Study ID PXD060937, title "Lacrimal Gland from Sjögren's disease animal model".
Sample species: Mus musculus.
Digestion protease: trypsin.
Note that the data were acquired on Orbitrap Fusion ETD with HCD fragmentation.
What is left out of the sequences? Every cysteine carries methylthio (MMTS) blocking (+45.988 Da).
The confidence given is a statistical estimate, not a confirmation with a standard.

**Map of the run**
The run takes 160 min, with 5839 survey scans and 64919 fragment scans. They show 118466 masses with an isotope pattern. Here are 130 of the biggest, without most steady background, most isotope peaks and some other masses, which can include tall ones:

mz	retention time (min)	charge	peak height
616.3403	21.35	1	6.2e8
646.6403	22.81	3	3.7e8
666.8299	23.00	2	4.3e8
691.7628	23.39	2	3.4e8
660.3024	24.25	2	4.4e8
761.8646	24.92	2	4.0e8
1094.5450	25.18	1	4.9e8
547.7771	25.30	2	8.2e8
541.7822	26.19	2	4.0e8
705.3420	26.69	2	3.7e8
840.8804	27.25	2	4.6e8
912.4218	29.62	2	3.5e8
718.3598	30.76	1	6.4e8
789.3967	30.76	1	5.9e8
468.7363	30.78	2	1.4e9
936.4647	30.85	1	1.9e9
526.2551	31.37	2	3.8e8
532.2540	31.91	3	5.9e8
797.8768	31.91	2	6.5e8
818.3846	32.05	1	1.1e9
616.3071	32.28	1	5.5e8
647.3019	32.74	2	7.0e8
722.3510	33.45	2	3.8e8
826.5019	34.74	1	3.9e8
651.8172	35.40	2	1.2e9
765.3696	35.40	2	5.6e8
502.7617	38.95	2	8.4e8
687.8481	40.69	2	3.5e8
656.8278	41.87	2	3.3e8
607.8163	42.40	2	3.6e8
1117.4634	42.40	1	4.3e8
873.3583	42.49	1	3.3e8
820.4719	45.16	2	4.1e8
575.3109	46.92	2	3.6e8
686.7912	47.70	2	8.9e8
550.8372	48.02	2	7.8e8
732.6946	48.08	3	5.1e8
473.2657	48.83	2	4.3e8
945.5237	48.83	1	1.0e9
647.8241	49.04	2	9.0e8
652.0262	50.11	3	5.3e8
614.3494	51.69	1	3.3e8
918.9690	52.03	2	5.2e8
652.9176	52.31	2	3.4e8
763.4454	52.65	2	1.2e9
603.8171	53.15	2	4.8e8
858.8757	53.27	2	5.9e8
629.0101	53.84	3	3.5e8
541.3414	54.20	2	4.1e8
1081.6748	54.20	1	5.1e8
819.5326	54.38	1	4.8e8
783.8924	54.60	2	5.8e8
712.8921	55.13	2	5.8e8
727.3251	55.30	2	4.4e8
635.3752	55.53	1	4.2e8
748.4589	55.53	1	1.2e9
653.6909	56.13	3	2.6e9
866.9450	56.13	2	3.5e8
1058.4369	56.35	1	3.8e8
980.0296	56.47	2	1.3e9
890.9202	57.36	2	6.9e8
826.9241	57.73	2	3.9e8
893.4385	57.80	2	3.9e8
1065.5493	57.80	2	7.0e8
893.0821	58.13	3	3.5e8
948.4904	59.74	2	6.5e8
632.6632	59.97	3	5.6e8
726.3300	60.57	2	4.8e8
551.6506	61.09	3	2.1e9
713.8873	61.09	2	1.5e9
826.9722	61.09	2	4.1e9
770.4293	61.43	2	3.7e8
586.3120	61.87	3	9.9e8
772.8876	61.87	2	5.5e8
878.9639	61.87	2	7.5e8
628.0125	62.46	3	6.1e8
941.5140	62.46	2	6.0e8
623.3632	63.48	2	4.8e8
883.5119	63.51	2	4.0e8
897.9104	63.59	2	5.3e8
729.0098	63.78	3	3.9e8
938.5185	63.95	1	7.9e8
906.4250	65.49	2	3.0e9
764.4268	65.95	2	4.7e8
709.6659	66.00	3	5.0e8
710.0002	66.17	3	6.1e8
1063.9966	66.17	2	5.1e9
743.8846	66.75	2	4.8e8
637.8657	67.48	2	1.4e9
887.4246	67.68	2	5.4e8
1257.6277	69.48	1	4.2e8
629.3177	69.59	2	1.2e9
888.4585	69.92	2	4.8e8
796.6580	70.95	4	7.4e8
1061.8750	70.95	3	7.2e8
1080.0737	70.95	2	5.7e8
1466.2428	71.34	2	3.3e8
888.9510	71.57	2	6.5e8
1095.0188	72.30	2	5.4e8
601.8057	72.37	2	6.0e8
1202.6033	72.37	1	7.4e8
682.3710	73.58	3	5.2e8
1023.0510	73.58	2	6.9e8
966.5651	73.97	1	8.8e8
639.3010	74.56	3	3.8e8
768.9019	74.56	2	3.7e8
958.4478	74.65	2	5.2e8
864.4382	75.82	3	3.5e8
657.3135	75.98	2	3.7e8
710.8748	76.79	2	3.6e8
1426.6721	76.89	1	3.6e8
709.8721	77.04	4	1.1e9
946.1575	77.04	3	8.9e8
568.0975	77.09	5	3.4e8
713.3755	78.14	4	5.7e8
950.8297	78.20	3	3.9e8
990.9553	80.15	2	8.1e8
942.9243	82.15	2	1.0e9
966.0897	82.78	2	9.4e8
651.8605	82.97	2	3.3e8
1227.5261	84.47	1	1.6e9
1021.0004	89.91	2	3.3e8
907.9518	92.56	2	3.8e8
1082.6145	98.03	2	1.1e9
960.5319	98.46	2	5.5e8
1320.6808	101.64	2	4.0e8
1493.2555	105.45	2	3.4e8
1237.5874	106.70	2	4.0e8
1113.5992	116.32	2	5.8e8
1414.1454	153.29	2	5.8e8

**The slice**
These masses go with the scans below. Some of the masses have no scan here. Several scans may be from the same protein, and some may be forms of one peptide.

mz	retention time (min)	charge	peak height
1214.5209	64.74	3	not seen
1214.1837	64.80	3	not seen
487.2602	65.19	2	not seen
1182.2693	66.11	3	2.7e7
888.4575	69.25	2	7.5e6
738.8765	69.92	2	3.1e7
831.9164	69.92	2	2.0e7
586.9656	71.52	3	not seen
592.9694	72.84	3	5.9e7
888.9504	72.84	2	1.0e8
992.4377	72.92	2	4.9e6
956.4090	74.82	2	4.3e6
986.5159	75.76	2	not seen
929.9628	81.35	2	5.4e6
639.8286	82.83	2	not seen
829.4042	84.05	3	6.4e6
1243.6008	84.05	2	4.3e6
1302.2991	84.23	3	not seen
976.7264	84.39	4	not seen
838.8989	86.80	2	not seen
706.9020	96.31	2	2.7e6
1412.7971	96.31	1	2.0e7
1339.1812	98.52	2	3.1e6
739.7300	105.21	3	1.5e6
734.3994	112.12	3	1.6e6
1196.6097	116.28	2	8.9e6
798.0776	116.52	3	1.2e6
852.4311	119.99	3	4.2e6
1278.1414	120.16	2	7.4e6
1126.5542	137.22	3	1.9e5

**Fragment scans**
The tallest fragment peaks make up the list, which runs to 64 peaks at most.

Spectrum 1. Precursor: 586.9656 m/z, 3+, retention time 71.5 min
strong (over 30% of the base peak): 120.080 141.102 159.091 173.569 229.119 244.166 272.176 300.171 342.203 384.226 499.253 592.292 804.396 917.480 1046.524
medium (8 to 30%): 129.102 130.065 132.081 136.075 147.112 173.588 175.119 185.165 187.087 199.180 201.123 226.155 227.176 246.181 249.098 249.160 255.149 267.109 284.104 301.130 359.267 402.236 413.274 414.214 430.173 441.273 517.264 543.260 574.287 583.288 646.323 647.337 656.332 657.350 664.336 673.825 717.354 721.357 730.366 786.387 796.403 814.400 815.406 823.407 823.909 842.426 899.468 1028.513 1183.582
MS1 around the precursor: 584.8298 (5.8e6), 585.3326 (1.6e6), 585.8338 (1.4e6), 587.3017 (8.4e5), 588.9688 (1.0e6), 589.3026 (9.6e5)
Hits:
- LWLYHELSAFN[Ammonia-loss]GTPK: fair
From: Secretoglobin family 2B member 24 (Scgb2b24, Q7M747), if the peptide is right
What each peak is:
imm. F 120.080
y1-H2O+ 129.102
imm. Y 136.075
y1+ 147.112
imm. W 159.091
internal-LS 201.123
y2-H2O+ 226.155
y2+ 244.166
internal-HE-H2O 249.098
internal-HE 267.109
a2+ 272.176
b2+ 300.171
internal-YH 301.130
y4-H2O+ 384.226
y4+ 402.236
internal-LYH 414.214
internal-YHE 430.173
y5+ 499.253
internal-LYHE 543.260
y11-H2O++ 583.288
y11++ 592.292
y6+ 646.323
y12++ 673.825
y7+ 717.354
y13-H2O++ 721.357
y13++ 730.366
y8-H2O+ 786.387
y8+ 804.396
y14-H2O++ 814.400
y14++ 823.407
y14++ M+1 823.909
b6+ 842.426
y9-H2O+ 899.468
y9+ 917.480
y10-H2O+ 1028.513
y10+ 1046.524
y11+ 1183.582

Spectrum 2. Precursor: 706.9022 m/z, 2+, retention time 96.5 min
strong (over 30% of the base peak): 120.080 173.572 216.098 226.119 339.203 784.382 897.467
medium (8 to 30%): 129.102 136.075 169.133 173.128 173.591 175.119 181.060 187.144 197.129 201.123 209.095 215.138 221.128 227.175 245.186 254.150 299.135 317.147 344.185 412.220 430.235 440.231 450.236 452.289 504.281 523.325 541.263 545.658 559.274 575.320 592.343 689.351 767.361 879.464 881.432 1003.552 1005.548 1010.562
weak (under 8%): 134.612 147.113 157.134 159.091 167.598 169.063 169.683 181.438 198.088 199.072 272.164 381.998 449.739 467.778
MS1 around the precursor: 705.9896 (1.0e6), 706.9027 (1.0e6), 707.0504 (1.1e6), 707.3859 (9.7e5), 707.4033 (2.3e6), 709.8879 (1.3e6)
Hits:
- SQTLEPQILASIL: firm
From: Secretoglobin family 2B member 24 (Scgb2b24, Q7M747)
What each peak is:
b2-H2O+ 198.088
b2-NH3+ 199.072
b2+ 216.098
y2-H2O+ 227.175
y2+ 245.186
b3-H2O+ 299.135
b3+ 317.147
internal-PQI 339.203
internal-TLE 344.185
b4-H2O+ 412.220
b4+ 430.235
internal-PQIL 452.289
internal-PQILA 523.325
b5-H2O+ 541.263
b5+ 559.274
b7-NH3+ 767.361
b7+ 784.382
b8-H2O+ 879.464
b8+ 897.467
b9+ 1010.562

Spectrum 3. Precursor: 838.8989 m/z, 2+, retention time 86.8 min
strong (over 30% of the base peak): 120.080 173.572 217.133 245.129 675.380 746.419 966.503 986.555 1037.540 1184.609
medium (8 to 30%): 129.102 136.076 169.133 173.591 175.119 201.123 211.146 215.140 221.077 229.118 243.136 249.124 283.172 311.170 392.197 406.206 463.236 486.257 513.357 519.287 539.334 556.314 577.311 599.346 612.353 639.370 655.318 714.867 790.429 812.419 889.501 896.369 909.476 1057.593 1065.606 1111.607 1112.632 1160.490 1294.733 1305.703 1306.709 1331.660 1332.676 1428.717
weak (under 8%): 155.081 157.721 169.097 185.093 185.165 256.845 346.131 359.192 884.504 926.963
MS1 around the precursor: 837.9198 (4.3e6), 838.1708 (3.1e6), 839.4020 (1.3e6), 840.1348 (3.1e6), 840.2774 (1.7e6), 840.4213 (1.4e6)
Hits:
- CVPFFAGYAGVISGSR: firm
From: Secretoglobin family 2B member 24 (Scgb2b24, Q7M747)
What each peak is:
imm. F 120.080
imm. Y 136.076
y1+ 175.119
a2+ 221.077
y2-NH3+ 245.129
b3+ 346.131
internal-PFF 392.197
y4+ 406.206
internal-PFFA 463.236
y5+ 519.287
y7+ 675.380
y14++ 714.867
y8+ 746.419
y9+ 909.476
y10+ 966.503
y11+ 1037.540
y12+ 1184.609
y13+ 1331.660
y14+ 1428.717

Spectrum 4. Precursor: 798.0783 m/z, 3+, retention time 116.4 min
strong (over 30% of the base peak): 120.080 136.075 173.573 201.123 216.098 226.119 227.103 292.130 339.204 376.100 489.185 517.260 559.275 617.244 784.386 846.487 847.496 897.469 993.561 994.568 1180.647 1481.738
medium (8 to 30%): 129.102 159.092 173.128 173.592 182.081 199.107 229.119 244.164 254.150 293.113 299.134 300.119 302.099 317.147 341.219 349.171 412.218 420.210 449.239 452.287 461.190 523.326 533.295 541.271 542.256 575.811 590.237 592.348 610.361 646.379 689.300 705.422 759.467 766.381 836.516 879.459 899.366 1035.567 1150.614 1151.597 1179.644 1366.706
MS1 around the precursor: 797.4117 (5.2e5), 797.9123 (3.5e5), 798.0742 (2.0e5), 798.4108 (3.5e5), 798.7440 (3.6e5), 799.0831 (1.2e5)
Compared with scan 2, this peptide measures about 979.42 Da heavier. The peaks in common include that scan's b2+, b3+, b5+, b7+ and b8+.
Hits:
- SQTLEPQILASILVTPECLQY: good
From: Secretoglobin family 2B member 24 (Scgb2b24, Q7M747)
What each peak is:
imm. Y 136.075
y1+ 182.081
b2+ 216.098
y2-H2O+ 292.130
y2-NH3+ 293.113
b3-H2O+ 299.134
b3-NH3+ 300.119
b3+ 317.147
internal-PQI 339.204
internal-PEC 376.100
b4-H2O+ 412.218
internal-PQIL 452.287
internal-PECL 489.185
internal-PQILA 523.326
b5+ 559.275
internal-PQILAS 610.361
internal-PECLQ 617.244
b7-H2O+ 766.381
b7+ 784.386
b8-H2O+ 879.459
b8+ 897.469
y7+ 899.366
b11-H2O+ 1150.614
b11-NH3+ 1151.597

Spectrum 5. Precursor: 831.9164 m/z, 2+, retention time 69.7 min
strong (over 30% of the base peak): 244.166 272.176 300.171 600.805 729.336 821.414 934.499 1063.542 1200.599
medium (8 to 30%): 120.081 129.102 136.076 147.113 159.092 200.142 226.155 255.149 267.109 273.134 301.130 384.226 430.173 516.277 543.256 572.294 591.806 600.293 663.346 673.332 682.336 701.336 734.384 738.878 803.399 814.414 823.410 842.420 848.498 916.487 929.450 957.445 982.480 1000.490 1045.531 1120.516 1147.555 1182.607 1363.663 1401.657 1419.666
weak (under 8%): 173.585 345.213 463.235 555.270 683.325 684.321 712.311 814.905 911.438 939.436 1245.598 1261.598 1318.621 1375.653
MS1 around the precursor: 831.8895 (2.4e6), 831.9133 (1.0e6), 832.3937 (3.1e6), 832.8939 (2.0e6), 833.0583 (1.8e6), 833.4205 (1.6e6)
Hits:
- WLYHELSAFNGTPK: firm
From: Secretoglobin family 2B member 24 (Scgb2b24, Q7M747)
What each peak is:
imm. F 120.081
y1-H2O+ 129.102
imm. Y 136.076
y1+ 147.113
imm. W 159.092
y2-H2O+ 226.155
y2+ 244.166
internal-HE 267.109
a2+ 272.176
internal-YH-CO 273.134
b2+ 300.171
internal-YH 301.130
y3+ 345.213
y4-H2O+ 384.226
internal-YHE 430.173
b3+ 463.235
y5+ 516.277
internal-LYHE 543.256
a4+ 572.294
b4+ 600.293
y11++ 600.805
y6+ 663.346
y12-H2O++ 673.332
y12++ 682.336
b12-H2O++ 701.336
b5+ 729.336
y7+ 734.384
y13++ 738.878
y8-H2O+ 803.399
y8+ 821.414
prec-NH3++ 823.410
b6+ 842.420
b7-H2O+ 911.438
y9-H2O+ 916.487
b7+ 929.450
y9+ 934.499
b8-H2O+ 982.480
b8+ 1000.490
y10-H2O+ 1045.531
y10+ 1063.542
b9+ 1147.555
y11+ 1200.599
b10+ 1261.598
b11+ 1318.621
y12+ 1363.663
b12-H2O+ 1401.657
b12+ 1419.666

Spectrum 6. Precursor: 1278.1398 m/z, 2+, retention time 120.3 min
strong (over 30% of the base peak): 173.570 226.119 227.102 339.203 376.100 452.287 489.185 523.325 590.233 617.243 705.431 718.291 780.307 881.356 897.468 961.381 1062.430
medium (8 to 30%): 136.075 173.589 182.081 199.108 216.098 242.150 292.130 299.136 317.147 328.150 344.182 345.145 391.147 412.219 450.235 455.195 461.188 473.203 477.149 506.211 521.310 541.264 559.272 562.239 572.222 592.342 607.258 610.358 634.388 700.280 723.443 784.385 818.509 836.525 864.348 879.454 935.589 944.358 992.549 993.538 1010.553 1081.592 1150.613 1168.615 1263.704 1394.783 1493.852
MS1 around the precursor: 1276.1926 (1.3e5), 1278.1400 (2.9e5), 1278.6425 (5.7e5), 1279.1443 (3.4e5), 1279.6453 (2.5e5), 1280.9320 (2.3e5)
Compared with scan 4, the neutral mass is about 163.05 Da heavier. Shared peaks include that scan's b2+, b3+, b5+, b7+, b8+ and y1+. Shifted by that mass: scan 4's y7+ to 1062.430 (y8+ here).
Hits:
- SQTLEPQILASILVTPECLQYY: firm
From: Secretoglobin family 2B member 24 (Scgb2b24, Q7M747)
What each peak is:
imm. Y 136.075
y1+ 182.081
b2+ 216.098
b3-H2O+ 299.136
b3+ 317.147
internal-TPE 328.150
internal-PQI 339.203
internal-TLE 344.182
y2+ 345.145
internal-PEC 376.100
internal-CLQ 391.147
b4-H2O+ 412.219
internal-PQIL 452.287
y3-H2O+ 455.195
y3+ 473.203
internal-TPEC 477.149
internal-PECL 489.185
internal-PQILA 523.325
b5-H2O+ 541.264
b5+ 559.272
internal-PQILAS 610.358
internal-PECLQ 617.243
internal-PECLQY 780.307
b7+ 784.385
b8-H2O+ 879.454
b8+ 897.468
y7-NH3+ 944.358
y7+ 961.381
b9-H2O+ 992.549
b9+ 1010.553
y8+ 1062.430
b10+ 1081.592
b11-H2O+ 1150.613
b11+ 1168.615
b12-H2O+ 1263.704
b13+ 1394.783
b14+ 1493.852

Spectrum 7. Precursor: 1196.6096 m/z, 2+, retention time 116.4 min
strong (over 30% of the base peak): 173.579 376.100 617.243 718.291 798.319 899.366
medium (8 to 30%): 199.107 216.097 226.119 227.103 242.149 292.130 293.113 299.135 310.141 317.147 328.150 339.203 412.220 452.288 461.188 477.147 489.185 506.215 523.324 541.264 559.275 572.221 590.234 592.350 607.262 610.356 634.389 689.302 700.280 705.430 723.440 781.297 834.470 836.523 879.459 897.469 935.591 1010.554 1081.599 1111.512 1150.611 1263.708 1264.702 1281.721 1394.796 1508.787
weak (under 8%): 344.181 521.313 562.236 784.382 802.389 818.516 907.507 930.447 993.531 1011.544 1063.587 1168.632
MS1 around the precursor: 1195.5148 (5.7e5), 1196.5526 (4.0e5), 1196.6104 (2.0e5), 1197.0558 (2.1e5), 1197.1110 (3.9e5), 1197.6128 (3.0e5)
Same neutral mass as scan 4, at another charge and at about the same time. Shared peaks include that scan's b2+, b3+, b5+, b7+, b8+ and y7+.
Hits:
- SQTLEPQILASILVTPECLQY: firm
From: Secretoglobin family 2B member 24 (Scgb2b24, Q7M747)
What each peak is:
internal-TP 199.107
b2+ 216.097
internal-PQ 226.119
internal-EP 227.103
internal-QI 242.149
y2-H2O+ 292.130
y2-NH3+ 293.113
b3-H2O+ 299.135
y2+ 310.141
b3+ 317.147
internal-TPE 328.150
internal-PQI 339.203
internal-TLE 344.181
internal-PEC 376.100
b4-H2O+ 412.220
internal-PQIL 452.288
internal-TPEC 477.147
internal-PECL 489.185
internal-PQILA 523.324
b5-H2O+ 541.264
b5+ 559.275
y4+ 572.221
internal-PQILAS 610.356
internal-PECLQ 617.243
y6-NH3+ 781.297
b7+ 784.382
y6+ 798.319
b8-H2O+ 879.459
b8+ 897.469
y7+ 899.366
b9-NH3+ 993.531
b9+ 1010.554
b10-H2O+ 1063.587
b10+ 1081.599
y9+ 1111.512
b11-H2O+ 1150.611
b11+ 1168.632
b12-H2O+ 1263.708
b12-H2O+ M+1 1264.702
b12+ 1281.721
b13+ 1394.796

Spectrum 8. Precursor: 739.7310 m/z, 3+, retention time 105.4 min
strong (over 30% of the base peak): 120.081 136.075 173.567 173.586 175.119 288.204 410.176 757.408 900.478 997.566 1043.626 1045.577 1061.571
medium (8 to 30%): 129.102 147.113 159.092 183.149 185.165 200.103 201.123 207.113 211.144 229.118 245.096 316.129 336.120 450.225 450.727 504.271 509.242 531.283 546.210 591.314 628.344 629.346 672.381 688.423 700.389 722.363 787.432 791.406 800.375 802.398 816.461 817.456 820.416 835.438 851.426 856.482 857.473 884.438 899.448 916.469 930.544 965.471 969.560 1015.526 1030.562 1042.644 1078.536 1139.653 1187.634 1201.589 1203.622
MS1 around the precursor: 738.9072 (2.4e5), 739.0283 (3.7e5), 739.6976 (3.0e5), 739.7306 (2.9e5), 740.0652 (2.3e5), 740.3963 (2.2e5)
Hits:
- AQM[Oxidation]ALWTVLAAPLLMSTDLR: fair
- AQMALWTVLAAPLLM[Oxidation]STDLR: speculative
The peaks do not settle the modification site.
From: Alpha-N-acetylgalactosaminidase (Naga, Q9QWR8)
What each peak is (best match):
imm. W 159.092
y1+ 175.119
b2+ 200.103
y2+ 288.204
y4+ 504.271
y5+ 591.314
y13++ 700.389
y6+ 722.363
b7-H2O+ 800.375
y7+ 835.438
b8-H2O+ 899.448
y9+ 1045.577
y11+ 1187.634

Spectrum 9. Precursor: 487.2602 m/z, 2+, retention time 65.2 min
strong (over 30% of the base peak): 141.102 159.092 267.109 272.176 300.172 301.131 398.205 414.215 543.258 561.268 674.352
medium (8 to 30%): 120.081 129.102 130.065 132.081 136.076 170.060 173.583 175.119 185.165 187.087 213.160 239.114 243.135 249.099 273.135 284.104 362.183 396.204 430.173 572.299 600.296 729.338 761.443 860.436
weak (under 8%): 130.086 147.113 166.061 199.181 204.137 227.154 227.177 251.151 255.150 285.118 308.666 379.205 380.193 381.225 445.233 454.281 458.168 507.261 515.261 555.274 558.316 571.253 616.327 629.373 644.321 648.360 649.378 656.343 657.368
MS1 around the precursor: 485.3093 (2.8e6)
Hits:
- LWLYHEL: good
From: Secretoglobin family 2B member 24 (Scgb2b24, Q7M747)
What each peak is:
imm. Y 136.076
imm. W 159.092
y2-H2O+ 243.135
a2+ 272.176
b2+ 300.172
y3-H2O+ 380.193
y3+ 398.205
internal-LYH 414.215
internal-YHE 430.173
y4-H2O+ 543.258
y4+ 561.268
internal-WLYH 600.296
y5-H2O+ 656.343
y5+ 674.352
y6+ 860.436

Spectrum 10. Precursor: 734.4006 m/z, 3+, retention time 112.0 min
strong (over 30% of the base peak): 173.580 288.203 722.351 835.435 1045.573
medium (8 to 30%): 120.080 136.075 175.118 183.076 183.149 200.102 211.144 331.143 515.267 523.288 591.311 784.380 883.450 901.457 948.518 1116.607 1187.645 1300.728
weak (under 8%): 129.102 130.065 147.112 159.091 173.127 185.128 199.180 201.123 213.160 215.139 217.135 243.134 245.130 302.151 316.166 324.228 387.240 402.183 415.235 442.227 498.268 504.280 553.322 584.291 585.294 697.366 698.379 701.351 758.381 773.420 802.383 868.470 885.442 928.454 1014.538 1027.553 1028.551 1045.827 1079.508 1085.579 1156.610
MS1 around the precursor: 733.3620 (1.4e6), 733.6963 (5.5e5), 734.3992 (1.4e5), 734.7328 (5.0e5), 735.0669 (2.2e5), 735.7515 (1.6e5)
Hits:
- AQMALWTVLAAPLLMSTDLR: firm
From: Alpha-N-acetylgalactosaminidase (Naga, Q9QWR8)
What each peak is:
imm. W 159.091
internal-TV-CO 173.127
y1+ 175.118
b2-NH3+ 183.076
internal-PL-CO 183.149
internal-AL 185.128
b2+ 200.102
internal-TV 201.123
internal-PL 211.144
internal-VL 213.160
internal-LM-CO 217.135
internal-LM 245.130
y2+ 288.203
internal-MAL 316.166
internal-PLL 324.228
b3+ 331.143
b4+ 402.183
y4+ 504.280
b5+ 515.267
y9++ 523.288
y5+ 591.311
b6+ 701.351
y6+ 722.351
b7-H2O+ 784.380
b7+ 802.383
y7+ 835.435
b8-H2O+ 883.450
b8+ 901.457
y8+ 948.518
b9+ 1014.538
y9-H2O+ 1027.553
y9-NH3+ 1028.551
y9+ 1045.573
b10+ 1085.579
y10+ 1116.607
b11+ 1156.610
y11+ 1187.645
y12+ 1300.728

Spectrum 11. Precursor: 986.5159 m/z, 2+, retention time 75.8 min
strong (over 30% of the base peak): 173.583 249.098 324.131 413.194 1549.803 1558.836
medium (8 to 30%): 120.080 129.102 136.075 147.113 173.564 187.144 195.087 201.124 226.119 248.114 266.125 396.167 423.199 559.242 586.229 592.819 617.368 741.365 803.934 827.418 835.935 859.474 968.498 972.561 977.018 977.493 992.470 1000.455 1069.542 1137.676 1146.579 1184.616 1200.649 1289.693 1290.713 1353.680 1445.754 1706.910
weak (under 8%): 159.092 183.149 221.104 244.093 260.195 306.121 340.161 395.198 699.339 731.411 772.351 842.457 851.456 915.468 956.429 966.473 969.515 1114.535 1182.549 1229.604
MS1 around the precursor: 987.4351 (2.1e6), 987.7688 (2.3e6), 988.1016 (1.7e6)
Hits:
- TISPQNMDILQNPLM[Oxidation]IK: firm
From: Alpha-N-acetylgalactosaminidase (Naga, Q9QWR8)
What each peak is:
y1-H2O+ 129.102
y1+ 147.113
a2+ 187.144
y2+ 260.195
y5+ 617.368
y6+ 731.411
b7+ 772.351
y14-CH4SO++ 803.934
y14-NH3++ 827.418
y14++ 835.935
y7-NH3+ 842.457
y7+ 859.474
y8+ 972.561
prec-H2O++ 977.493
y10+ 1200.649
y12+ 1445.754
Looks chimeric with: QHFPATPLLDYALEVEK [z=2] - b2+ 266.125, b3+ 413.194, y8+ 966.473, y11+ 1289.693, y14+ 1558.836

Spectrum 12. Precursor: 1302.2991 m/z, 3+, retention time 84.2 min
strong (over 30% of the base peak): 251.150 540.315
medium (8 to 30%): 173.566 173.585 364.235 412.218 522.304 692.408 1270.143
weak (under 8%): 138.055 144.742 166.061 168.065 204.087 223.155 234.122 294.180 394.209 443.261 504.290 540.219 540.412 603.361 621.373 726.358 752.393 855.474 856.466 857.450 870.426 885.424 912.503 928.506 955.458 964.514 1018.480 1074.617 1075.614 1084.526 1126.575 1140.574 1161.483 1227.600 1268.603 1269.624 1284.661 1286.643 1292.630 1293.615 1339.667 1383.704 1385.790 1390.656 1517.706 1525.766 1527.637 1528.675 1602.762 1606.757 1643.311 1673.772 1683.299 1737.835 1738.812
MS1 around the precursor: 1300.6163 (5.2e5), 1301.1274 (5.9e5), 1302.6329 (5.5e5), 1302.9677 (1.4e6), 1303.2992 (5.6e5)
Hits:
- LHLGTVAYGLDSMDEVQSHIFSIYTQQSQDPPAQK at M+1: good
From: Probable phospholipid-transporting ATPase IIA (Atp9a, O70228)
What each peak is:
a2+ 223.155
b2+ 251.150
b3+ 364.235
internal-PPAQ 394.209
y4+ 443.261
b5-H2O+ 504.290
b5+ 522.304
y5+ 540.315
b6-H2O+ 603.361
b6+ 621.373
b7+ 692.408
b8+ 855.474
y8+ 870.426
b9+ 912.503
b19-H2O++ 1018.480
y11+ 1227.600
y12+ 1390.656
b15+ 1602.762
y28++ 1606.757
b30-H2O++ 1673.772
y30-NH3++ 1683.299
y15+ 1737.835

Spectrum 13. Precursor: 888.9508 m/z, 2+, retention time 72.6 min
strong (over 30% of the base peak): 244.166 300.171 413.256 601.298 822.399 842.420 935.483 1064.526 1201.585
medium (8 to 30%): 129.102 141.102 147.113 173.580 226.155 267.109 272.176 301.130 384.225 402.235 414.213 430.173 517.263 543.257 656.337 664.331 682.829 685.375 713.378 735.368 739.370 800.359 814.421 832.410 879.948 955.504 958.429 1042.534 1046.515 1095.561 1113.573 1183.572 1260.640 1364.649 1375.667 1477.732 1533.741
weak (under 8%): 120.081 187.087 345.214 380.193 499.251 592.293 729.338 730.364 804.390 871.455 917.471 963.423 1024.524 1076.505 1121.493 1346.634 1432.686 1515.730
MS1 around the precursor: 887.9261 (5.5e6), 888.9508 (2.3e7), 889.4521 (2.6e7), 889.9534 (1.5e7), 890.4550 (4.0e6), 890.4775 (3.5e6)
Compared with scan 5, this peptide measures about 114.07 Da heavier. The peaks in common include scan 5's y1+, y2+ and y3+. Shifted by that mass: that scan's b10+ to 1375.667 (b11+ here), b11+ to 1432.686 (b12+ here), b12+ to 1533.741 (b13+ here), y8+ to 935.483 (y9+ here), y12+ to 1477.732 (y13+ here).
Hits:
- LWLYHELSAFN[Deamidated]GTPK: firm
From: Secretoglobin family 2B member 24 (Scgb2b24, Q7M747)
What each peak is:
imm. F 120.081
y1-H2O+ 129.102
y1+ 147.113
y2-H2O+ 226.155
y2+ 244.166
internal-HE 267.109
a2+ 272.176
b2+ 300.171
internal-YH 301.130
y3+ 345.214
internal-HEL 380.193
y4-H2O+ 384.225
y4+ 402.235
b3+ 413.256
internal-LYH 414.213
internal-YHE 430.173
y5-H2O+ 499.251
y5+ 517.263
internal-LYHE 543.257
y11-H2O++ 592.293
y11++ 601.298
y6+ 664.331
y12++ 682.829
b5+ 713.378
y13-H2O++ 730.364
y7+ 735.368
y13++ 739.370
y8-H2O+ 804.390
a6+ 814.421
y8+ 822.399
y14++ 832.410
b6+ 842.420
prec-H2O++ 879.948
y9-H2O+ 917.471
y9+ 935.483
b7+ 955.504
b8-H2O+ 1024.524
b8+ 1042.534
y10-H2O+ 1046.515
y10+ 1064.526
b9-H2O+ 1095.561
b9+ 1113.573
y11-H2O+ 1183.572
y11+ 1201.585
b10+ 1260.640
y12-H2O+ 1346.634
y12+ 1364.649
b11+ 1375.667
b12+ 1432.686
y13+ 1477.732
b13-H2O+ 1515.730
b13+ 1533.741

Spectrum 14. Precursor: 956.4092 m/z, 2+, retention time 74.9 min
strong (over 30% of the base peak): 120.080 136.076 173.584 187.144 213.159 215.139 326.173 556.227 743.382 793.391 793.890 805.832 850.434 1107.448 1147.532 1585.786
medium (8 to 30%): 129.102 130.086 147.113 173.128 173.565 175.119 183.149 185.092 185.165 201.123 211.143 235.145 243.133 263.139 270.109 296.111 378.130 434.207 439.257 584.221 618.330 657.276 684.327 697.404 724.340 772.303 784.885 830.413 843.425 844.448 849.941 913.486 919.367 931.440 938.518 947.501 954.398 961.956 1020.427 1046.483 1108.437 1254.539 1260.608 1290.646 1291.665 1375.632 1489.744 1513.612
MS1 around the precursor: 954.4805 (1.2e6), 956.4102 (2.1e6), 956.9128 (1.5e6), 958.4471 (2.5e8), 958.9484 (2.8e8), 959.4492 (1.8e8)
Hits:
- TLSPGDSFSTFDTPYCK: firm
From: Omega-amidase NIT2 (Nit2, Q9JHW2)
What each peak is:
imm. F 120.080
y1-H2O+ 129.102
y1-NH3+ 130.086
imm. Y 136.076
y1+ 147.113
a2+ 187.144
b2+ 215.139
internal-PGD 270.109
y2+ 296.111
y4+ 556.227
y5+ 657.276
y6+ 772.303
y14++ 805.832
y7+ 919.367
y8+ 1020.427
y9+ 1107.448
y10+ 1254.539
y13+ 1513.612

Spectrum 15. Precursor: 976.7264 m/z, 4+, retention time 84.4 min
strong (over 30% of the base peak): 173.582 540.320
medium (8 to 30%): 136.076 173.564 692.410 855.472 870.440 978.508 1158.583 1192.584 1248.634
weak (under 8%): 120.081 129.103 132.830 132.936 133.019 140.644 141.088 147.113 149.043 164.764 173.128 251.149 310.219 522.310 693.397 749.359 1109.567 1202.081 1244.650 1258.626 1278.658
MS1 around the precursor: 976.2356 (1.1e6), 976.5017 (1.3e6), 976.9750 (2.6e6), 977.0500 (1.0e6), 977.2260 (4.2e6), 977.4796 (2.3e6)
Hits:
- LHLGTVAYGLDSMDEVQSHIFSIYTQQSQDPPAQK: tentative
From: Probable phospholipid-transporting ATPase IIA (Atp9a, O70228), if the peptide is right
What each peak is:
imm. F 120.081
y1-H2O+ 129.103
imm. Y 136.076
y1+ 147.113
b2+ 251.149
b5+ 522.310
y5+ 540.320
b7+ 692.410
b8+ 855.472
y8+ 870.440
b22-NH3++ 1192.584
b23-H2O++ 1248.634

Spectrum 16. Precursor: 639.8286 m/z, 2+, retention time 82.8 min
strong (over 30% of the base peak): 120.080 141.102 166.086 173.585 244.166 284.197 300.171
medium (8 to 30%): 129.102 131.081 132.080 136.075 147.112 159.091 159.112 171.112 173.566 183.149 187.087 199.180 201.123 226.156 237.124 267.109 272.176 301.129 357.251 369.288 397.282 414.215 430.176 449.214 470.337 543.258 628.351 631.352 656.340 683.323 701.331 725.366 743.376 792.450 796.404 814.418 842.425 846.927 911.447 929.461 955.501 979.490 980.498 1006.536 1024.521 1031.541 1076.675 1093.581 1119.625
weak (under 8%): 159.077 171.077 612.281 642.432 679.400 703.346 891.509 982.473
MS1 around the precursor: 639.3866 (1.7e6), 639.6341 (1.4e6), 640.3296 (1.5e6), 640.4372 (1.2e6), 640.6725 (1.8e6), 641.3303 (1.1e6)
Compared with scan 9, this peptide measures about 305.14 Da heavier. Shared peaks include scan 9's b2+. Moved by the same mass: scan 9's y3+ to 703.346 (y6+ here), y5+ to 979.490 (y8+ here).
Hits:
- LWLYHELSAF: firm
From: Secretoglobin family 2B member 24 (Scgb2b24, Q7M747)
What each peak is:
imm. F 120.080
imm. Y 136.075
imm. W 159.091
y1+ 166.086
y2+ 237.124
a2+ 272.176
b2+ 300.171
internal-LYH 414.215
internal-YHE 430.176
internal-LYHE 543.258
y6+ 703.346
b6+ 842.425
b7+ 955.501
y8+ 979.490
b8-H2O+ 1024.521

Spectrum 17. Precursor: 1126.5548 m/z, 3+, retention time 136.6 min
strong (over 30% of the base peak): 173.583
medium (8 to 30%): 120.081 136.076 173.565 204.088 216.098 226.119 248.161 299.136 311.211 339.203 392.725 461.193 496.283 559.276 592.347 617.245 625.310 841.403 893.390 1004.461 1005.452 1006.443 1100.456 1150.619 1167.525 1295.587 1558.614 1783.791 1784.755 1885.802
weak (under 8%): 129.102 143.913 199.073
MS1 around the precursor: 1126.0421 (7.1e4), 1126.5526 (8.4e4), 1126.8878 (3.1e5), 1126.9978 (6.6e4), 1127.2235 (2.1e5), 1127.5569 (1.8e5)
Compared with scan 6, the neutral mass is about 822.38 Da heavier. The peaks in common include that scan's b2+ and b5+. Moved by the same mass: that scan's y1+ to 1004.461 (y8+ here), y2+ to 1167.525 (y9+ here), y3+ to 1295.587 (y10+ here).
Hits:
- SQTLEPQILASILVTPECLQYYSEETFTK: good
From: Secretoglobin family 2B member 24 (Scgb2b24, Q7M747)
What each peak is:
imm. F 120.081
y1-H2O+ 129.102
imm. Y 136.076
b2-NH3+ 199.073
b2+ 216.098
y2+ 248.161
b3-H2O+ 299.136
internal-PQI 339.203
y4+ 496.283
b5+ 559.276
internal-PECLQ 617.245
y5+ 625.310
y7+ 841.403
y8+ 1004.461
b11-H2O+ 1150.619
y9+ 1167.525
y10+ 1295.587

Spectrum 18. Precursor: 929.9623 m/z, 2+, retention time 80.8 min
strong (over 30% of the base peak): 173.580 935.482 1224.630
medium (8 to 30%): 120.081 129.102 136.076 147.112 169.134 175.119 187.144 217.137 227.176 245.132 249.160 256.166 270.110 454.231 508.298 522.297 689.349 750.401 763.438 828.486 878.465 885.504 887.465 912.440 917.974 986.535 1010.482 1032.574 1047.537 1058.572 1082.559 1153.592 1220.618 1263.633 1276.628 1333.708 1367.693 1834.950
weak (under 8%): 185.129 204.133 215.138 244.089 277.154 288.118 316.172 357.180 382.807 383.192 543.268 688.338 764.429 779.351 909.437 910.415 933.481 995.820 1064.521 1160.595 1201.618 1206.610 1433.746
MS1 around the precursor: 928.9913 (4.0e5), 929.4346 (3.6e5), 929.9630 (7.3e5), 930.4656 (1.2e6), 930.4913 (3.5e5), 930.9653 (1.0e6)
Hits:
- LYNTCSVFGPDGSLLVK: good
From: Omega-amidase NIT2 (Nit2, Q9JHW2)
What each peak is:
imm. F 120.081
y1-H2O+ 129.102
imm. Y 136.076
y1+ 147.112
a2+ 249.160
b2+ 277.154
y8+ 828.486
y9+ 885.504
y10+ 1032.574
y13+ 1367.693

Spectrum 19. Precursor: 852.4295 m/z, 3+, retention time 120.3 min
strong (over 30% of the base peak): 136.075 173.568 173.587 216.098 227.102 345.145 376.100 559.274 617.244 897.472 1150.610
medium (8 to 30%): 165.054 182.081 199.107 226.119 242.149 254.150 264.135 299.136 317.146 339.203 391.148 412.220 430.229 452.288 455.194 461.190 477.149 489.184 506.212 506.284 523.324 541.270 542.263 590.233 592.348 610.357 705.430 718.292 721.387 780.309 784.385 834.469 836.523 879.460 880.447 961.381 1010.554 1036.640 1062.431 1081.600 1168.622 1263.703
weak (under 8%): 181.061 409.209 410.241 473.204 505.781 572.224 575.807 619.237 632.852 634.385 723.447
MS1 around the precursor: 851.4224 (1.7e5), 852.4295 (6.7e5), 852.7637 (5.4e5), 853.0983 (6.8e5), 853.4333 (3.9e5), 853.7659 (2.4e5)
Same neutral mass as scan 6, at another charge and at about the same time. Shared peaks include scan 6's b9+, b10+, b11+, y1+, y2+, y3+, y7+ and y8+.
Hits:
- SQTLEPQILASILVTPECLQYY: firm
From: Secretoglobin family 2B member 24 (Scgb2b24, Q7M747)
What each peak is:
imm. Y 136.075
y1+ 182.081
internal-TP 199.107
b2+ 216.098
internal-PQ 226.119
internal-EP 227.102
internal-QI 242.149
b3-H2O+ 299.136
b3+ 317.146
internal-PQI 339.203
y2+ 345.145
internal-PEC 376.100
internal-CLQ 391.148
b4-H2O+ 412.220
b4+ 430.229
internal-PQIL 452.288
y3-H2O+ 455.194
y3+ 473.204
internal-TPEC 477.149
internal-PECL 489.184
internal-PQILA 523.324
b5+ 559.274
internal-PQILAS 610.357
internal-PECLQ 617.244
internal-PECLQY 780.309
b7+ 784.385
b8-H2O+ 879.460
b8-NH3+ 880.447
b8+ 897.472
y7+ 961.381
b9+ 1010.554
y8+ 1062.431
b10+ 1081.600
b11-H2O+ 1150.610
b11+ 1168.622
b12-H2O+ 1263.703

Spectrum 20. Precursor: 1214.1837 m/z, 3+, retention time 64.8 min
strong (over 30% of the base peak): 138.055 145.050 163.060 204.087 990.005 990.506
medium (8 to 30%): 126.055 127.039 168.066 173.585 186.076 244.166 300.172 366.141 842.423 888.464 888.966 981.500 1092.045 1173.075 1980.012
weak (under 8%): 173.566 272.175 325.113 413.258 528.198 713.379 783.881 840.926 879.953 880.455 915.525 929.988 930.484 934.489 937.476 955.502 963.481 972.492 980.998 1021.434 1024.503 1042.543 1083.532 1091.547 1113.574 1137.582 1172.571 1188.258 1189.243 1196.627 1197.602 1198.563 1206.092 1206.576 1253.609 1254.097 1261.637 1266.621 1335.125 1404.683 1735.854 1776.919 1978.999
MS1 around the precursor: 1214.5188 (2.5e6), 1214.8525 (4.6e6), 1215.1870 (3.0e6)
Hits:
- LWLYHELSAFN[Glycan:HexNAc2Hex9]GTPK: good
From: Secretoglobin family 2B member 24 (Scgb2b24, Q7M747)
What each peak is:
HexNAc fragment 138.055
HexNAc-2H2O 168.066
HexNAc-H2O 186.076
HexNAc 204.087
y2+ 244.166
a2+ 272.175
b2+ 300.172
HexHexNAc 366.141
b3+ 413.258
Hex2HexNAc 528.198
b5+ 713.379
b6+ 842.423
Y0++ 888.464
Y0++ M+1 888.966
b7+ 955.502
Y1++ 990.005
Y1++ M+1 990.506
b8+ 1042.543
Y2++ 1091.547
b9+ 1113.574
Y3++ 1172.571
Y3++ M+1 1173.075
Y4++ 1253.609
Y1+ 1978.999
Y1+ M+1 1980.012

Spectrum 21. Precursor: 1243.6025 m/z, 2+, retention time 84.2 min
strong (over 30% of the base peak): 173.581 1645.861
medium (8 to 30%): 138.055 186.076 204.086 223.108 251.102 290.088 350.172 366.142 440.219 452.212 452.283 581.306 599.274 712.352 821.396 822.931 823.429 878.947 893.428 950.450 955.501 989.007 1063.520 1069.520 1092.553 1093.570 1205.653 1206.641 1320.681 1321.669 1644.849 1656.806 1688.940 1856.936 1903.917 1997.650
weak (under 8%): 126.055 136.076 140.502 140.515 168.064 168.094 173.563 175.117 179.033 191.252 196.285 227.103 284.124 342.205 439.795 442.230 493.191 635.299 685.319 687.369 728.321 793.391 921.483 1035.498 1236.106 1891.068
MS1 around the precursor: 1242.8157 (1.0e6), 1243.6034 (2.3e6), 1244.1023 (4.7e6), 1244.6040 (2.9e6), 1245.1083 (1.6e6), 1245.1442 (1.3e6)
Hits:
- SYVYAEEPNIDIHNFLGTFTR: good
From: Probable phospholipid-transporting ATPase IIA (Atp9a, O70228)
What each peak is:
imm. Y 136.076
y1+ 175.117
a2+ 223.108
b2+ 251.102
internal-IDI 342.205
b3+ 350.172
internal-YAEE 493.191
y5+ 581.306
y14++ 822.931
y14++ M+1 823.429
y15-NH3++ 878.947
y8+ 955.501
y9+ 1092.553
y10+ 1205.653
y11+ 1320.681
y14+ 1644.849
y14+ M+1 1645.861

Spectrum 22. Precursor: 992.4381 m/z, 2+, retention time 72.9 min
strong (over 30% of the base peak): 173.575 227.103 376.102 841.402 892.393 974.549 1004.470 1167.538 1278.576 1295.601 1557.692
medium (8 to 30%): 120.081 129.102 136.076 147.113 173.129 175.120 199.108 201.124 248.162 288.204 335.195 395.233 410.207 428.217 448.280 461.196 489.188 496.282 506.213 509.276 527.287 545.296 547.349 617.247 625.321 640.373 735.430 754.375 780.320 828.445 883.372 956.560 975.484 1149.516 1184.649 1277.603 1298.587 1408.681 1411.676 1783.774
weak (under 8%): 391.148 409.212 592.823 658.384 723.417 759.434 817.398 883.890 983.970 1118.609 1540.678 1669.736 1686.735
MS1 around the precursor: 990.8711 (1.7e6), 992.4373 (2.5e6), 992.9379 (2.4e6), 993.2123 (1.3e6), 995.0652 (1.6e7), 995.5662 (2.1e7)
Relative to scan 17, the neutral mass is about 1393.78 Da lighter. The peaks in common include that scan's y2+, y4+, y5+, y7+, y8+, y9+ and y10+.
Hits:
- VTPECLQYYSEETFTK: firm
From: Secretoglobin family 2B member 24 (Scgb2b24, Q7M747)
What each peak is:
imm. F 120.081
y1-H2O+ 129.102
imm. Y 136.076
y1+ 147.113
a2+ 173.129
internal-TP 199.108
b2+ 201.124
internal-PE 227.103
y2+ 248.162
internal-PEC 376.102
internal-CLQ 391.148
y3+ 395.233
b4-H2O+ 409.212
internal-PECL 489.188
y4+ 496.282
internal-PECLQ 617.247
y5+ 625.321
y6+ 754.375
y7+ 841.402
y14-H2O++ 883.372
y14-NH3++ 883.890
y14++ 892.393
y8+ 1004.470
y9-H2O+ 1149.516
y9+ 1167.538
y10-H2O+ 1277.603
y10-NH3+ 1278.576
y10+ 1295.601
y11+ 1408.681
y12-NH3+ 1540.678
y12+ 1557.692
y13+ 1686.735
y14+ 1783.774

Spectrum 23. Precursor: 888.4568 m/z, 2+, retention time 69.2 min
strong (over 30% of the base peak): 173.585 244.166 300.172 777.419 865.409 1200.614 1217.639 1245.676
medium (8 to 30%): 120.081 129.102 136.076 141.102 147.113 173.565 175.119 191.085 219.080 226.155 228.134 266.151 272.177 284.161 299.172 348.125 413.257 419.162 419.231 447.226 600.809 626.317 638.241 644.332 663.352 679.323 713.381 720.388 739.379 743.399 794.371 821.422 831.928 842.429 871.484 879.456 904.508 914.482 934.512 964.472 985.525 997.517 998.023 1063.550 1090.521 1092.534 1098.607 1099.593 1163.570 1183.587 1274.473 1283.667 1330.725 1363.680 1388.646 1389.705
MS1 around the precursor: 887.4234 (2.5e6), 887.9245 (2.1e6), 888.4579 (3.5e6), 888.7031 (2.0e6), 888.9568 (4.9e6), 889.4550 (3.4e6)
Compared with scan 13, this peptide measures about 0.99 Da lighter. Shared peaks include scan 13's b2+, b3+, b5+, b6+, y1+ and y2+. Moved by the same mass: that scan's y6+ to 663.352, y8+ to 821.422, y9+ to 934.512, y10+ to 1063.550, y11+ to 1200.614.
Hits:
- LWLYHELSAFNGTPK: firm
From: Secretoglobin family 2B member 24 (Scgb2b24, Q7M747)
What each peak is:
imm. F 120.081
y1-H2O+ 129.102
imm. Y 136.076
y1+ 147.113
y2-H2O+ 226.155
y2+ 244.166
a2+ 272.177
b2+ 300.172
b3+ 413.257
internal-LSAF 419.231
y11++ 600.809
y6+ 663.352
b5+ 713.381
y8+ 821.422
y14++ 831.928
b6+ 842.429
prec-H2O++ 879.456
y9+ 934.512
y10+ 1063.550
y11-NH3+ 1183.587
y11+ 1200.614
y12+ 1363.680

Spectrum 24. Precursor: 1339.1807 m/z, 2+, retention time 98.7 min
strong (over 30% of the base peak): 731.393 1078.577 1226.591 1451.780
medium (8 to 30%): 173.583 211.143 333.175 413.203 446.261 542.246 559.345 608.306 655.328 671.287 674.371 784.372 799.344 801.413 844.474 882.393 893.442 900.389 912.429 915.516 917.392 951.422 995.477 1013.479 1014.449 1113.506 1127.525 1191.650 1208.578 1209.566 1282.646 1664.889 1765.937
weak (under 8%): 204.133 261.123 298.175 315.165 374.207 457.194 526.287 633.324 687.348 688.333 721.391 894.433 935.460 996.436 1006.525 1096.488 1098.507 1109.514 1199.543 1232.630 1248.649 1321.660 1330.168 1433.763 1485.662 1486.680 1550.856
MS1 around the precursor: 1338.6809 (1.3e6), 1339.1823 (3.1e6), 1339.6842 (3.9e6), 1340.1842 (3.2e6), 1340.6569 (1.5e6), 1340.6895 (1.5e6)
Hits:
- IPVTDEEQTNVPYIYAIGDILEGK: firm
From: Thioredoxin reductase 1, cytoplasmic (Txnrd1, Q9JMH6)
What each peak is:
y2+ 204.133
b2+ 211.143
internal-PY 261.123
internal-PVT 298.175
y3-H2O+ 315.165
y3+ 333.175
internal-PYI 374.207
internal-PVTD 413.203
y4+ 446.261
b5+ 526.287
internal-PVTDE 542.246
y5+ 559.345
internal-PYIYA 608.306
b6+ 655.328
internal-PVTDEE 671.287
y6+ 674.371
internal-PYIYAI 721.391
y7+ 731.393
b7+ 784.372
y8+ 844.474
b8+ 912.429
y9+ 915.516
b9-H2O+ 995.477
b9+ 1013.479
y10+ 1078.577
b10-H2O+ 1109.514
b10+ 1127.525
b11-H2O+ 1208.578
b11-NH3+ 1209.566
b11+ 1226.591
y23++ 1282.646
prec-H2O++ 1330.168
y13-H2O+ 1433.763
y13+ 1451.780
y14+ 1550.856
y15+ 1664.889
y16+ 1765.937

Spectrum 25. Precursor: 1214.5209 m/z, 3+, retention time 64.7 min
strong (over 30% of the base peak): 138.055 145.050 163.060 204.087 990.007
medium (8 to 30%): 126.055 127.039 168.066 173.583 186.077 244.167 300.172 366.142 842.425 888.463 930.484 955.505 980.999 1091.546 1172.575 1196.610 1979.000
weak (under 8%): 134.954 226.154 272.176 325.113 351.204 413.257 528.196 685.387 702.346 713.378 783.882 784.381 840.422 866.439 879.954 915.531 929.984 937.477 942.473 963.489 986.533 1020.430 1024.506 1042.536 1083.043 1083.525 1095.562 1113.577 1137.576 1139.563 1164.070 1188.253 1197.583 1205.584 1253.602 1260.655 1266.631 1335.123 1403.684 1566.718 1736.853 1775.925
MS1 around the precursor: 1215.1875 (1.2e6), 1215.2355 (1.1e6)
Hits:
- LWLYHELSAFN[Glycan:HexNAc2Hex9]GTPK at M+1: good
From: Secretoglobin family 2B member 24 (Scgb2b24, Q7M747)
What each peak is:
HexNAc fragment 138.055
HexNAc-2H2O 168.066
HexNAc-H2O 186.077
HexNAc 204.087
y2-H2O+ 226.154
y2+ 244.167
a2+ 272.176
b2+ 300.172
HexHexNAc 366.142
b3+ 413.257
Hex2HexNAc 528.196
a5+ 685.387
b5+ 713.378
b6+ 842.425
Y0++ 888.463
b7+ 955.505
Y1++ 990.007
b8+ 1042.536
Y2++ 1091.546
b9-H2O+ 1095.562
b9+ 1113.577
Y3++ 1172.575
Y4++ 1253.602
b10+ 1260.655
Y0+ 1775.925
Y1+ 1979.000

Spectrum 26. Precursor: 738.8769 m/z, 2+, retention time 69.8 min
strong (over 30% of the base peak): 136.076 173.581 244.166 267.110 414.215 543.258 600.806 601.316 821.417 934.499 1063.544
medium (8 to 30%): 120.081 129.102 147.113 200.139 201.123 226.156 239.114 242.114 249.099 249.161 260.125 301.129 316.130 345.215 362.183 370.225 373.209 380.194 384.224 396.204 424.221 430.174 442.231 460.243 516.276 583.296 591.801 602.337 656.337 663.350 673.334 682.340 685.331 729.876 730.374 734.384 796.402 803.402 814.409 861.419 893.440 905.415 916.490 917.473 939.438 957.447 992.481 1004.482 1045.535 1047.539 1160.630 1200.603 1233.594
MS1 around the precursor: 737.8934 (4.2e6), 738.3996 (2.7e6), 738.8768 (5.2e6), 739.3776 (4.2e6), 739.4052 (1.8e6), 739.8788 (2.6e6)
Compared with scan 5, the neutral mass is about 186.08 Da lighter. The two peak together, so the shorter may have broken off the longer in the ion source. Recurring here: scan 5's y6+, y7+, y8+, y9+, y10+, y11+, y11++ and y12++. Moved by the same mass: scan 5's b4+ to 414.215 (b3+ here), b5+ to 543.258 (b4+ here), b6+ to 656.337 (b5+ here), b8+ to 814.409 (b7+ here), b12+ to 1233.594 (b11+ here).
Hits:
- LYHELSAFNGTPK: firm
From: Secretoglobin family 2B member 24 (Scgb2b24, Q7M747)
What each peak is:
imm. F 120.081
y1-H2O+ 129.102
imm. Y 136.076
y1+ 147.113
internal-LS 201.123
y2-H2O+ 226.156
internal-HE-CO 239.114
y2+ 244.166
internal-HE-H2O 249.099
a2+ 249.161
internal-HE 267.110
internal-YH 301.129
y3+ 345.215
internal-HEL-H2O 362.183
internal-HEL 380.194
y4-H2O+ 384.224
b3-H2O+ 396.204
b3+ 414.215
internal-YHE 430.174
y5+ 516.276
b4+ 543.258
y11-H2O++ 591.801
y11++ 600.806
b5+ 656.337
y6+ 663.350
y12-H2O++ 673.334
y12++ 682.340
prec-H2O++ 729.876
prec-NH3++ 730.374
y7+ 734.384
b7-H2O+ 796.402
y8-H2O+ 803.402
b7+ 814.409
y8+ 821.417
y9-H2O+ 916.490
y9-NH3+ 917.473
y9+ 934.499
y10-H2O+ 1045.535
y10+ 1063.544
y11+ 1200.603
b11+ 1233.594

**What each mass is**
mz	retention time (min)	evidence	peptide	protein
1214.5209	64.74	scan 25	LWLYHELSAFN[Glycan:HexNAc2Hex9]GTPK at M+1	Scgb2b24
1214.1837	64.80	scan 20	LWLYHELSAFN[Glycan:HexNAc2Hex9]GTPK	Scgb2b24
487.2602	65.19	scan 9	LWLYHEL	Scgb2b24
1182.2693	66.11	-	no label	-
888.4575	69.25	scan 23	LWLYHELSAFNGTPK	Scgb2b24
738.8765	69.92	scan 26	LYHELSAFNGTPK	Scgb2b24
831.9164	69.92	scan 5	WLYHELSAFNGTPK	Scgb2b24
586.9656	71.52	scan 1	LWLYHELSAFN[Ammonia-loss]GTPK (uncertain)	Scgb2b24, if the peptide is right
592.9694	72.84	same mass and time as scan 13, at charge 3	LWLYHELSAFN[Deamidated]GTPK	Scgb2b24
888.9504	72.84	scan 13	LWLYHELSAFN[Deamidated]GTPK	Scgb2b24
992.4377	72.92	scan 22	VTPECLQYYSEETFTK	Scgb2b24
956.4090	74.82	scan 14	TLSPGDSFSTFDTPYCK	Nit2
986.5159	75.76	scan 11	TISPQNMDILQNPLM[Oxidation]IK	Naga
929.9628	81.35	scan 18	LYNTCSVFGPDGSLLVK	Nit2
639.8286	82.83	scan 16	LWLYHELSAF	Scgb2b24
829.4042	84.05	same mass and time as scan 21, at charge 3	SYVYAEEPNIDIHNFLGTFTR	Atp9a
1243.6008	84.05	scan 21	SYVYAEEPNIDIHNFLGTFTR	Atp9a
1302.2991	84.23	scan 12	LHLGTVAYGLDSMDEVQSHIFSIYTQQSQDPPAQK at M+1	Atp9a
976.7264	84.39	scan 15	LHLGTVAYGLDSMDEVQSHIFSIYTQQSQDPPAQK (uncertain)	Atp9a, if the peptide is right
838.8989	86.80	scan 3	CVPFFAGYAGVISGSR	Scgb2b24
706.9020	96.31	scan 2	SQTLEPQILASIL	Scgb2b24
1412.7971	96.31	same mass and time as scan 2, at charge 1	SQTLEPQILASIL	Scgb2b24
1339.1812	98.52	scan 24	IPVTDEEQTNVPYIYAIGDILEGK	Txnrd1
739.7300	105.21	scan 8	AQM[Oxidation]ALWTVLAAPLLMSTDLR (site uncertain)	Naga
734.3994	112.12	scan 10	AQMALWTVLAAPLLMSTDLR	Naga
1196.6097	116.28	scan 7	SQTLEPQILASILVTPECLQY	Scgb2b24
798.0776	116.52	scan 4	SQTLEPQILASILVTPECLQY	Scgb2b24
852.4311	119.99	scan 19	SQTLEPQILASILVTPECLQYY	Scgb2b24
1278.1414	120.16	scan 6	SQTLEPQILASILVTPECLQYY	Scgb2b24
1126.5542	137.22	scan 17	SQTLEPQILASILVTPECLQYYSEETFTK	Scgb2b24

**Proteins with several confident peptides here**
- Scans 2, 3, 4, 5, 6, 7, 9, 13, 16, 17, 19, 20, 22, 23, 25 and 26: 11 peptides of Secretoglobin family 2B member 24 (Scgb2b24, Q7M747). These scans cover residues 24-54 and 73-101 of its 112 residues. Scan 1 may belong here too.
- Scans 8, 10 and 11: 2 peptides of Alpha-N-acetylgalactosaminidase (Naga, Q9QWR8). These scans cover residues 268-304 of its 415 residues.
- Scans 12 and 21: 2 peptides of Probable phospholipid-transporting ATPase IIA (Atp9a, O70228). These scans cover residues 221-241 and 406-440 of its 1047 residues. Scan 15 may belong here too.
- Scans 14 and 18: 2 peptides of Omega-amidase NIT2 (Nit2, Q9JHW2). These scans cover residues 93-109 and 131-147 of its 276 residues.